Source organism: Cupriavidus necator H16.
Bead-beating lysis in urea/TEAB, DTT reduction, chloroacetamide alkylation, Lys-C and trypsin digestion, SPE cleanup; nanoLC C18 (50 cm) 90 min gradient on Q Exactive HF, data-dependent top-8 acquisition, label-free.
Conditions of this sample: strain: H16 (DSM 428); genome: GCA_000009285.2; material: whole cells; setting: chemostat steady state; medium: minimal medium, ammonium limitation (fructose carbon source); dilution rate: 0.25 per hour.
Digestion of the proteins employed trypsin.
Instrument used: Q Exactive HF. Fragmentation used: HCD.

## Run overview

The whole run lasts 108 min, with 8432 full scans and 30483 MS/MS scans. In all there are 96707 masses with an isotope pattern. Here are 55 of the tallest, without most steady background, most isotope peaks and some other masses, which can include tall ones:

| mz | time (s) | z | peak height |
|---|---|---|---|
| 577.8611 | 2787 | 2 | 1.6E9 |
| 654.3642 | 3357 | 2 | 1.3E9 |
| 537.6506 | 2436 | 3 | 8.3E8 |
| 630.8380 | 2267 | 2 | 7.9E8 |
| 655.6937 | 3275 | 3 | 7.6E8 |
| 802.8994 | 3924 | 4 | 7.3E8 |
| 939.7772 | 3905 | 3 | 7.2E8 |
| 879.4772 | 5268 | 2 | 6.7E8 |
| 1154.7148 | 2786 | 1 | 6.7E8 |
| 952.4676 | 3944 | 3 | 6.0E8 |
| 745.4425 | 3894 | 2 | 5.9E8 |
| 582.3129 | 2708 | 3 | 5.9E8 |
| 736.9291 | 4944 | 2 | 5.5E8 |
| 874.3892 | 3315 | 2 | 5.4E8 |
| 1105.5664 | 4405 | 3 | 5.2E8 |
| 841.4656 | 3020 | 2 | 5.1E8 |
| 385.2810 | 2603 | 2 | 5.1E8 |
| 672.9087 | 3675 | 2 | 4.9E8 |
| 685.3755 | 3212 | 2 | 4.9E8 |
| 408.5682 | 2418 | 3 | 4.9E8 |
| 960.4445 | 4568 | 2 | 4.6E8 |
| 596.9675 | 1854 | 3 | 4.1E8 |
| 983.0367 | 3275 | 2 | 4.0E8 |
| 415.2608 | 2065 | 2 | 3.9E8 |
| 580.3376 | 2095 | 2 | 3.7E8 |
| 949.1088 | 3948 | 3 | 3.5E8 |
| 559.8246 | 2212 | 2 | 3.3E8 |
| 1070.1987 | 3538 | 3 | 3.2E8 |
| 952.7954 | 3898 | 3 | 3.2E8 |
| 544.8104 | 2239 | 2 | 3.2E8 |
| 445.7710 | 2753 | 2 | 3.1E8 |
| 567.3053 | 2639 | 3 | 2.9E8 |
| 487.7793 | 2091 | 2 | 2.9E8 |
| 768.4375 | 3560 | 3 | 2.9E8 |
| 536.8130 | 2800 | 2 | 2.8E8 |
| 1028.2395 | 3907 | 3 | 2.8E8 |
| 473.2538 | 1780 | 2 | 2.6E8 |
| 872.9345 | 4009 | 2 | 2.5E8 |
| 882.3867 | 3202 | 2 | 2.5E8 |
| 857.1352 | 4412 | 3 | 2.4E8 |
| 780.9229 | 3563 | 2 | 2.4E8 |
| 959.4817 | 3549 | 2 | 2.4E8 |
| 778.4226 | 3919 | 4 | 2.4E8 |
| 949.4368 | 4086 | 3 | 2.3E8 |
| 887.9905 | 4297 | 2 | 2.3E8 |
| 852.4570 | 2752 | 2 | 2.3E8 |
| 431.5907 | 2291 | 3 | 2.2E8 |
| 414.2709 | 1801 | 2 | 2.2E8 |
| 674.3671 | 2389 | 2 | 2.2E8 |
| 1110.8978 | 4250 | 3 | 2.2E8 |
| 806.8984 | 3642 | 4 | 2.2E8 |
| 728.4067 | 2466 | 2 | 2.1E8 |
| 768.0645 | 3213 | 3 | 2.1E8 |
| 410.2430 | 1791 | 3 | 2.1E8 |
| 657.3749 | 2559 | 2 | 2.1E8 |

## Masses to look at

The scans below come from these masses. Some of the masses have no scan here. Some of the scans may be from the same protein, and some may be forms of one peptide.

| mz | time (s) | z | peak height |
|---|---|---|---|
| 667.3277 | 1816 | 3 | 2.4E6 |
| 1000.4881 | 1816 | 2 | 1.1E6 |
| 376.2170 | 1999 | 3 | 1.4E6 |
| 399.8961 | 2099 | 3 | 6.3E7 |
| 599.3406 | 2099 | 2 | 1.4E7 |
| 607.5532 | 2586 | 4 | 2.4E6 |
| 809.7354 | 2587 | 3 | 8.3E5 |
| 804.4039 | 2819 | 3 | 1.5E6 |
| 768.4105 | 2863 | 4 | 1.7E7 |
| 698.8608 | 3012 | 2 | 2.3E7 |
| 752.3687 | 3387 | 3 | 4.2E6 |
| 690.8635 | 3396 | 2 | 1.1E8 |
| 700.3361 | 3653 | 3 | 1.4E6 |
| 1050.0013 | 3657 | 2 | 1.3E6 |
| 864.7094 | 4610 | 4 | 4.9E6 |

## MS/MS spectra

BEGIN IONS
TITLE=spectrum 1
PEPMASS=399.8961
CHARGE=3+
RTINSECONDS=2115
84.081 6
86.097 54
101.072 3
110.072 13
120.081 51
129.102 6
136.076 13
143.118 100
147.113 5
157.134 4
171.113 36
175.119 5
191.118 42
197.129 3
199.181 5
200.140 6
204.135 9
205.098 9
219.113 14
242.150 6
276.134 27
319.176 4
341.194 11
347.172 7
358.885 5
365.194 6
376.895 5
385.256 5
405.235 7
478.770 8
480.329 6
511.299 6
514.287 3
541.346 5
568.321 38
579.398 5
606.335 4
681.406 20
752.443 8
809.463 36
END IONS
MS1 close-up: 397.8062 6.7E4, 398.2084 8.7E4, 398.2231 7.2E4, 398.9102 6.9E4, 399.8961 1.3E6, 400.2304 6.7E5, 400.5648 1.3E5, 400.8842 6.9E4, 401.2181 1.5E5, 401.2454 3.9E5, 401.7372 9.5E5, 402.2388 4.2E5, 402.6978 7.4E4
Best hit: AVAFGALGGLHGK [99%]
Protein: Fructose-1,6-bisphosphatase class 1 2 (fbp2, P19911) (or a close relative)
Peak annotations:
mz,ion
84.081,imm. K-NH3
86.097,imm. L/I
110.072,imm. H
120.081,imm. F
129.102,y1-H2O
143.118,a2
147.113,y1
171.113,b2
191.118,internal-AF-CO
204.135,y2
205.098,internal-FG
219.113,internal-AF
242.150,b3
276.134,internal-AFG
341.194,y3
347.172,internal-AFGA
365.194,internal-GGLH
405.235,y9++
478.770,y10++
511.299,y5
514.287,y11++
568.321,y6
681.406,y7
752.443,y8
809.463,y9

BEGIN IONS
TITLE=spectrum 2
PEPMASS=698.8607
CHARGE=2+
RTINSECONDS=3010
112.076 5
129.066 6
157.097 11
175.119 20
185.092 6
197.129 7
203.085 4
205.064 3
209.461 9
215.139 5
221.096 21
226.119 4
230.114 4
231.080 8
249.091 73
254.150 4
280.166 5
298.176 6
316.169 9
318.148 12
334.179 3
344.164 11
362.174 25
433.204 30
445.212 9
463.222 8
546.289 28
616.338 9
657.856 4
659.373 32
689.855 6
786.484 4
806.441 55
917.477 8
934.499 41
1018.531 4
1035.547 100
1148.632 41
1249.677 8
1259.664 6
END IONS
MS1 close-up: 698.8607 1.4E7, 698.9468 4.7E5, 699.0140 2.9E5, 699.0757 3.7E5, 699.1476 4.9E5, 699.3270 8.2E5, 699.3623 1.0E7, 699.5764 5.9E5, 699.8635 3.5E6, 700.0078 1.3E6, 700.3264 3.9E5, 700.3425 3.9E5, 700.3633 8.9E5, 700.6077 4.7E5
Best hit: M[+15.9949]TLTQFLIEER [99%]
Protein: Fructose-1,6-bisphosphatase class 1 2 (fbp2, P19911) (or a close relative)
Peak annotations:
mz,ion
175.119,y1
185.092,b2-CH4SO
197.129,internal-TL-H2O
215.139,internal-TL
221.096,a2
230.114,internal-TQ
231.080,b2-H2O
249.091,b2
298.176,b3-CH4SO
334.179,a3
344.164,b3-H2O
362.174,b3
433.204,y3
445.212,b4-H2O
463.222,b4
546.289,y4
616.338,y10-H2O++
659.373,y5
689.855,precursor-H2O++
806.441,y6
917.477,y7-NH3
934.499,y7
1035.547,y8
1148.632,y9
1249.677,y10

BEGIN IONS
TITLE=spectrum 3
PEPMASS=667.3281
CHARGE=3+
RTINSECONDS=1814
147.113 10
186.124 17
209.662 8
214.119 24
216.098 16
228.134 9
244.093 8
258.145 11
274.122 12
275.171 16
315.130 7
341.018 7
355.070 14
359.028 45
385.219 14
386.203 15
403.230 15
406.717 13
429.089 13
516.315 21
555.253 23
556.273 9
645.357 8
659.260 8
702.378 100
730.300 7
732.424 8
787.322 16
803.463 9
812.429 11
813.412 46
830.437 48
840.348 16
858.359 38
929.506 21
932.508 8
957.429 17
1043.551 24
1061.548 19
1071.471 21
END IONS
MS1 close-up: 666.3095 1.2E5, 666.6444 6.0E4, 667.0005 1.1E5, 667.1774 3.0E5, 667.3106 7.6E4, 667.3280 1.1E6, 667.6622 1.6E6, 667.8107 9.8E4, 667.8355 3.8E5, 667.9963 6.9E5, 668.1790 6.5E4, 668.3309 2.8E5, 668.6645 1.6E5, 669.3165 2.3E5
Best hit: ASN[+0.9840]QAGEAGAVNVQGEIQQK [85%]; or ASNQ[+0.9840]AGEAGAVNVQGEIQQK [5%]
These differ only in where the modification sits.
Protein: Fructose-1,6-bisphosphatase class 1 2 (fbp2, P19911)
Peak annotations for the leading candidate:
mz,ion
147.113,y1
186.124,internal-VN-CO
214.119,internal-VN
216.098,internal-N[+0.9840]Q-CO
228.134,internal-VQ
244.093,internal-N[+0.9840]Q
258.145,y2-NH3
275.171,y2
315.130,internal-N[+0.9840]QA
385.219,y3-H2O
386.203,y3-NH3
403.230,y3
406.717,y7-H2O++
516.315,y4
645.357,y5
659.260,b7
702.378,y6
730.300,b8
787.322,b9
812.429,y7-H2O
813.412,y7-NH3
830.437,y7
840.348,b10-H2O
858.359,b10
929.506,y8
957.429,b11
1043.551,y9
1071.471,b12

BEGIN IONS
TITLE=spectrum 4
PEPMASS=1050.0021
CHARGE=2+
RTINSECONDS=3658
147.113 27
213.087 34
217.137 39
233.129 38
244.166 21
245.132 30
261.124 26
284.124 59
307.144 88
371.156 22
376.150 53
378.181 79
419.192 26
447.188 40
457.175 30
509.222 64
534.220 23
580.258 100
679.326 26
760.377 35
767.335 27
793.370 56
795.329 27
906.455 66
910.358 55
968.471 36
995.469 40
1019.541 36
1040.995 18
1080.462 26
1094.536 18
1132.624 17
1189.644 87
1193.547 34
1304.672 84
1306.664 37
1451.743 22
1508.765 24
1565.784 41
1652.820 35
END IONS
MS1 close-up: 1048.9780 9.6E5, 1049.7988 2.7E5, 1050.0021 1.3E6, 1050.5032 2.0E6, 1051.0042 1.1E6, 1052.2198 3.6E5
Best hit: YPDASGGFN[+0.9840]GLILNVAMAC[+57.0215]K [99%]
Protein: Fructose-1,6-bisphosphatase class 1 2 (fbp2, P19911) (or a close relative)
Peak annotations:
mz,ion
147.113,y1
213.087,internal-PD
233.129,a2
261.124,b2
284.124,internal-PDA
307.144,y2
371.156,internal-PDAS
376.150,b3
378.181,y3
419.192,a4
447.188,b4
509.222,y4
534.220,b5
580.258,y5
679.326,y6
767.335,a8
793.370,y7
795.329,b8
906.455,y8
910.358,b9
968.471,y19++
1019.541,y9
1040.995,precursor-H2O++
1080.462,b11
1132.624,y10
1189.644,y11
1193.547,b12
1304.672,y12
1451.743,y13
1508.765,y14
1565.784,y15
1652.820,y16

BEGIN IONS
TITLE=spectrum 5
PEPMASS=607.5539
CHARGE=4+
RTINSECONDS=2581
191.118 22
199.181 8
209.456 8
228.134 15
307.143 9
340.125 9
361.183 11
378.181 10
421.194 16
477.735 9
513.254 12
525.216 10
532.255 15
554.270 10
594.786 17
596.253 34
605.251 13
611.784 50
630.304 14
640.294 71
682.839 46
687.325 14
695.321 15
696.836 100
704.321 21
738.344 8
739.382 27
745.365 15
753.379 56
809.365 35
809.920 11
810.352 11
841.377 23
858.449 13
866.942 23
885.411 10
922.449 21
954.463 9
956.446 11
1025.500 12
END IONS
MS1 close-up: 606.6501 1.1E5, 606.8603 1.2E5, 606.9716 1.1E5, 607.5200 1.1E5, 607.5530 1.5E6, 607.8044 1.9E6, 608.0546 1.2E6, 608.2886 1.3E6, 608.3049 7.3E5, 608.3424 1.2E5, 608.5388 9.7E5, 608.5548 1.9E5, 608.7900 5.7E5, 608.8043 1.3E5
Best hit: RRYPDASGGFN[+0.9840]GLILNVAM[+15.9949]AC[+57.0215]K [98%]
Protein: Fructose-1,6-bisphosphatase class 1 2 (fbp2, P19911) (or a close relative)
Peak annotations:
mz,ion
228.134,internal-LN
307.143,y2
378.181,y3
525.216,y4
532.255,y5-CH4SO
554.270,b10++
596.253,y5
611.784,b11++
640.294,b12++
695.321,y6
696.836,b13++
745.365,y7-CH4SO
753.379,b14++
809.365,y7
809.920,b15++
858.449,y8-CH4SO
866.942,b16++
922.449,y8

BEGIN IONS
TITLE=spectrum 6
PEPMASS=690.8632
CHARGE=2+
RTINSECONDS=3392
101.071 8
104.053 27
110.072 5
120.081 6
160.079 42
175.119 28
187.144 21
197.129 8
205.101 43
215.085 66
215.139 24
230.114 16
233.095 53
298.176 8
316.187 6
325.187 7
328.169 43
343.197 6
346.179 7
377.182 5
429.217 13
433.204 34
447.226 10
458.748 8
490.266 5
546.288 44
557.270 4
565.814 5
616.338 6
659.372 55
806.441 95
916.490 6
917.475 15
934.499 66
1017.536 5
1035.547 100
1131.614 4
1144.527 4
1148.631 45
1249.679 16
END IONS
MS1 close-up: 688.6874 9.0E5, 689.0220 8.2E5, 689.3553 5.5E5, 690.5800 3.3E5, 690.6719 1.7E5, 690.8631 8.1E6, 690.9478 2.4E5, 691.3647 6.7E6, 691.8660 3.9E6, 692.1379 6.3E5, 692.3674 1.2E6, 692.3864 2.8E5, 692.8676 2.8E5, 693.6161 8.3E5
Compared with scan 2, the neutral mass is about 15.99 Da lighter. Recurring here: that scan's y3, y4, y5, y6, y7, y8, y9 and y10. Moved by the same mass: that scan's b2 to 233.095, b3 to 346.179, b4 to 447.226.
Best hit: MTLTQFLIEER [99%]
Protein: Fructose-1,6-bisphosphatase class 1 2 (fbp2, P19911) (or a close relative)
Peak annotations:
mz,ion
101.071,imm. Q
104.053,imm. M
120.081,imm. F
175.119,y1
187.144,internal-TL-CO
197.129,internal-TL-H2O
205.101,a2
215.085,b2-H2O
215.139,internal-TL
230.114,internal-TQ
233.095,b2
298.176,internal-TLT-H2O
316.187,internal-TLT
325.187,internal-LTQ-H2O
328.169,b3-H2O
343.197,internal-LTQ
346.179,b3
377.182,internal-TQF
429.217,b4-H2O
433.204,y3
447.226,b4
458.748,y7-H2O++
490.266,internal-LTQF
546.288,y4
557.270,b5-H2O
565.814,y9-H2O++
616.338,y10-H2O++
659.372,y5
806.441,y6
916.490,y7-H2O
917.475,y7-NH3
934.499,y7
1017.536,y8-H2O
1035.547,y8
1131.614,y9-NH3
1148.631,y9
1249.679,y10

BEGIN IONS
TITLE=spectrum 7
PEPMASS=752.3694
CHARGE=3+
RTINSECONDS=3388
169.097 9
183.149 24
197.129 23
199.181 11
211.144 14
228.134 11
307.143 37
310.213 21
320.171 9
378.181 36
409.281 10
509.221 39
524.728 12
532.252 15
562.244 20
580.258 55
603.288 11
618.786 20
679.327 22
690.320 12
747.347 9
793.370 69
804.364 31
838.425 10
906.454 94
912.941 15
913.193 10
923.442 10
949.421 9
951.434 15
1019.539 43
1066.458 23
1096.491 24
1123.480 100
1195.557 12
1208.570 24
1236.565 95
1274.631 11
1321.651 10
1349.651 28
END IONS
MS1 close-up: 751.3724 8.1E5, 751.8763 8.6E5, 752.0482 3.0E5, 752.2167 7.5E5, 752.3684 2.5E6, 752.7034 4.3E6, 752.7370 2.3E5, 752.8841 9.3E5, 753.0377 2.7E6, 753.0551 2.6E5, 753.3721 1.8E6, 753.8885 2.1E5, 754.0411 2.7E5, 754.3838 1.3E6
Compared with scan 4, the neutral mass is about 156.10 Da heavier. Recurring here: scan 4's y2, y3, y4, y5, y6, y7, y8 and y9. Moved by the same mass: scan 4's b3 to 532.252 (b4 here), b4 to 603.288 (b5 here), b5 to 690.320 (b6 here), b8 to 951.434 (b9 here), b9 to 1066.458 (b10 here).
Best hit: RYPDASGGFN[+0.9840]GLILNVAMAC[+57.0215]K [99%]
Protein: Fructose-1,6-bisphosphatase class 1 2 (fbp2, P19911) (or a close relative)
Peak annotations:
mz,ion
228.134,internal-LN
307.143,y2
320.171,b2
378.181,y3
509.221,y4
524.728,b10-H2O++
532.252,b4
562.244,b11++
580.258,y5
603.288,b5
618.786,b12++
679.327,y6
690.320,b6
747.347,b7
793.370,y7
804.364,b8
838.425,b16++
906.454,y8
923.442,a9
951.434,b9
1019.539,y9
1066.458,b10
1123.480,b11
1208.570,a12
1236.565,b12
1321.651,a13
1349.651,b13

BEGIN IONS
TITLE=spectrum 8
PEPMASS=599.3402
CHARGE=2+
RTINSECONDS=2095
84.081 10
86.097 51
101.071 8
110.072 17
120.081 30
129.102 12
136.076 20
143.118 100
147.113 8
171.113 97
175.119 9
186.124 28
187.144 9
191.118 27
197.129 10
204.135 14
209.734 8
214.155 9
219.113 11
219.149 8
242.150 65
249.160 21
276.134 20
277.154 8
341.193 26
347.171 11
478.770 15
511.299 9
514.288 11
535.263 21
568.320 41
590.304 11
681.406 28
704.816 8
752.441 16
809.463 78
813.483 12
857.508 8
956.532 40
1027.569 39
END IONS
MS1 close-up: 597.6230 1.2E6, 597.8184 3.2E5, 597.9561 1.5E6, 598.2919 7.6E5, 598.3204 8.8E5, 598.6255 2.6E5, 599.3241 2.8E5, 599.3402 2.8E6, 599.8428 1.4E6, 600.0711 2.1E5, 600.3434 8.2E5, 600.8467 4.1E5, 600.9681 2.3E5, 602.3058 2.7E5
The same neutral mass as scan 1, at another charge and at about the same time. The peaks in common include scan 1's y3, y5, y6, y7, y8, y9, y10++ and y11++.
Best hit: AVAFGALGGLHGK [99%]
Protein: Fructose-1,6-bisphosphatase class 1 2 (fbp2, P19911) (or a close relative)
Peak annotations:
mz,ion
84.081,imm. K-NH3
86.097,imm. L/I
110.072,imm. H
120.081,imm. F
129.102,y1-H2O
143.118,a2
147.113,y1
171.113,b2
186.124,y2-H2O
191.118,internal-AF-CO
204.135,y2
214.155,a3
219.113,internal-AF
242.150,b3
276.134,internal-AFG
341.193,y3
347.171,internal-AFGA
478.770,y10++
511.299,y5
514.288,y11++
568.320,y6
681.406,y7
752.441,y8
809.463,y9
956.532,y10
1027.569,y11

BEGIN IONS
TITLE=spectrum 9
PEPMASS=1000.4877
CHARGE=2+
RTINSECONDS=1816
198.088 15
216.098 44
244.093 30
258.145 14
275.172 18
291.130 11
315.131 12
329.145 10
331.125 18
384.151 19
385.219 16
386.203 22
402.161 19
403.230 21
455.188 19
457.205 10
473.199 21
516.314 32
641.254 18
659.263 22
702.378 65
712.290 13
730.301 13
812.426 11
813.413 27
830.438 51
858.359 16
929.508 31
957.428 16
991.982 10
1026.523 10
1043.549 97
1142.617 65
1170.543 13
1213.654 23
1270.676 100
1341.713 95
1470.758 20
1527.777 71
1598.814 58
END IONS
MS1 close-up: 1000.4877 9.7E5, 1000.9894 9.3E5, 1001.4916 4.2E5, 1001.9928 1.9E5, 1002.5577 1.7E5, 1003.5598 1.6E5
Same neutral mass as scan 3, at another charge and at about the same time. Recurring here: that scan's b11, y2, y3, y4, y6, y7, y8 and y9.
Best hit: ASN[+0.9840]QAGEAGAVNVQGEIQQK [95%]
Protein: Fructose-1,6-bisphosphatase class 1 2 (fbp2, P19911)
Peak annotations:
mz,ion
216.098,internal-N[+0.9840]Q-CO
244.093,internal-N[+0.9840]Q
258.145,y2-NH3
275.172,y2
315.131,internal-N[+0.9840]QA
329.145,internal-AGEA
331.125,internal-SN[+0.9840]Q
384.151,b4-H2O
385.219,y3-H2O
386.203,y3-NH3
402.161,b4
403.230,y3
455.188,b5-H2O
473.199,b5
516.314,y4
641.254,b7-H2O
659.263,b7
702.378,y6
712.290,b8-H2O
730.301,b8
812.426,y7-H2O
813.413,y7-NH3
830.438,y7
858.359,b10
929.508,y8
957.428,b11
991.982,precursor-NH3++
1026.523,y9-NH3
1043.549,y9
1142.617,y10
1170.543,b13
1213.654,y11
1270.676,y12
1341.713,y13
1470.758,y14
1527.777,y15
1598.814,y16

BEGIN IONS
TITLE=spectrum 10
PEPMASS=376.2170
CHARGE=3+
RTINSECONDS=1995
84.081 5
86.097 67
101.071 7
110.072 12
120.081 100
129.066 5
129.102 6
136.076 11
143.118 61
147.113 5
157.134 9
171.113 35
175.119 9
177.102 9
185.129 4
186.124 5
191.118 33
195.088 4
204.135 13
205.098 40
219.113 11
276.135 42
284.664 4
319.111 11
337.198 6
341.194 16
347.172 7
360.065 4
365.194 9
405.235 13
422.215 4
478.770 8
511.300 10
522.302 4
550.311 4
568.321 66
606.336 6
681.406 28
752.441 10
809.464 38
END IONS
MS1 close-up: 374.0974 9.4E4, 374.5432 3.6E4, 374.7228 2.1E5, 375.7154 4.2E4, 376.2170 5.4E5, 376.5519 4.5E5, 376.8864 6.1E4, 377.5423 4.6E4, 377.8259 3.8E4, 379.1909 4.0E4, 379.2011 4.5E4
Against scan 8, the neutral mass is about 71.04 Da lighter. Shared peaks include scan 8's y2, y3, y5, y6, y7, y8, y9 and y10++. Shifted by that mass: scan 8's b3 to 171.113 (b2 here).
Best hit: VAFGALGGLHGK [99%]
Protein: Fructose-1,6-bisphosphatase class 1 2 (fbp2, P19911) (or a close relative)
Peak annotations:
mz,ion
84.081,imm. K-NH3
86.097,imm. L/I
101.071,internal-GA-CO
110.072,imm. H
120.081,imm. F
129.066,internal-GA
129.102,y1-H2O
143.118,a2
147.113,y1
157.134,internal-AL-CO
171.113,b2
177.102,internal-FG-CO
185.129,internal-AL
186.124,y2-H2O
191.118,internal-AF-CO
195.088,internal-HG
204.135,y2
205.098,internal-FG
219.113,internal-AF
276.135,internal-AFG
284.664,y6++
341.194,y3
347.172,internal-AFGA
365.194,internal-GGLH
405.235,y9++
478.770,y10++
511.300,y5
568.321,y6
681.406,y7
752.441,y8
809.464,y9

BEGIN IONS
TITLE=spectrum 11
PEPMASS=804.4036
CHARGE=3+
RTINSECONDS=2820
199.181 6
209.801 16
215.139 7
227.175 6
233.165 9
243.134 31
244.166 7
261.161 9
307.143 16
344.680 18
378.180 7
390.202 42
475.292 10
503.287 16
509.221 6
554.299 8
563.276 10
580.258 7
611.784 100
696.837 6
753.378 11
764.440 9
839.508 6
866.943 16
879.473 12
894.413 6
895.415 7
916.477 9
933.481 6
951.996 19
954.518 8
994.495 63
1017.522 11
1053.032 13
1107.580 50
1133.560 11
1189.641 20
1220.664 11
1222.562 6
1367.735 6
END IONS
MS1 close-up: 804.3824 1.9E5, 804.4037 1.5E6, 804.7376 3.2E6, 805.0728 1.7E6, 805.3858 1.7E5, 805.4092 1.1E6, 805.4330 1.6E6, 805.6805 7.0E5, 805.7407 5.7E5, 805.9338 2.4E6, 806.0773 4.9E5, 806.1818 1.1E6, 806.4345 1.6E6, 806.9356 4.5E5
Compared with scan 5, the neutral mass is about 16.00 Da lighter. Shared peaks include scan 5's b11++, b13++, b14++, b16++, y2 and y3. Moved by the same mass: scan 5's y4 to 509.221, y5 to 580.258.
Best hit: RRYPDASGGFN[+0.9840]GLILNVAMAC[+57.0215]K [85%]; or something else [15%]
Protein: Fructose-1,6-bisphosphatase class 1 2 (fbp2, P19911) (or a close relative)
Peak annotations:
mz,ion
199.181,internal-LI-CO
227.175,internal-LI
307.143,y2
344.680,b5++
378.180,y3
509.221,y4
580.258,y5
611.784,b11++
696.837,b13++
753.378,b14++
866.943,b16++
916.477,b17++
951.996,b18++
1017.522,b19++
1053.032,b20++
1189.641,y11
1222.562,b11

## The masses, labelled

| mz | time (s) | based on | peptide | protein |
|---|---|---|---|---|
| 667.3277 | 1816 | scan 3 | ASN[+0.9840]QAGEAGAVNVQGEIQQK (site uncertain) | fbp2 |
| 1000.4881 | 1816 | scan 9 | ASN[+0.9840]QAGEAGAVNVQGEIQQK | fbp2 |
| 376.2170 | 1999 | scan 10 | VAFGALGGLHGK | fbp2 (or a close relative) |
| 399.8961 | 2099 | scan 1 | AVAFGALGGLHGK | fbp2 (or a close relative) |
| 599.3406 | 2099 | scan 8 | AVAFGALGGLHGK | fbp2 (or a close relative) |
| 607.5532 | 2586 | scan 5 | RRYPDASGGFN[+0.9840]GLILNVAM[+15.9949]AC[+57.0215]K | fbp2 (or a close relative) |
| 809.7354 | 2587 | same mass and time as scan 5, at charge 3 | RRYPDASGGFN[+0.9840]GLILNVAM[+15.9949]AC[+57.0215]K | fbp2 (or a close relative) |
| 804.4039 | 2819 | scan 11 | RRYPDASGGFN[+0.9840]GLILNVAMAC[+57.0215]K | fbp2 (or a close relative) |
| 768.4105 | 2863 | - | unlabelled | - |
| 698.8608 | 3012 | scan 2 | M[+15.9949]TLTQFLIEER | fbp2 (or a close relative) |
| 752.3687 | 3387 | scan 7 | RYPDASGGFN[+0.9840]GLILNVAMAC[+57.0215]K | fbp2 (or a close relative) |
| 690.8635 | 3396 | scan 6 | MTLTQFLIEER | fbp2 (or a close relative) |
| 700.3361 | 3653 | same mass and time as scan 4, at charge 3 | YPDASGGFN[+0.9840]GLILNVAMAC[+57.0215]K | fbp2 (or a close relative) |
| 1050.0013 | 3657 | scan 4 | YPDASGGFN[+0.9840]GLILNVAMAC[+57.0215]K | fbp2 (or a close relative) |
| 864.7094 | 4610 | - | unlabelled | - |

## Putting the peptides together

- Scans 1, 2, 3, 4, 5, 6, 7, 8, 9, 10 and 11: 7 peptides of Fructose-1,6-bisphosphatase class 1 2 (fbp2, P19911). These scans cover residues 7-39 and 44-76 of its 364 residues. 6 of the peptides could also come from a close relative.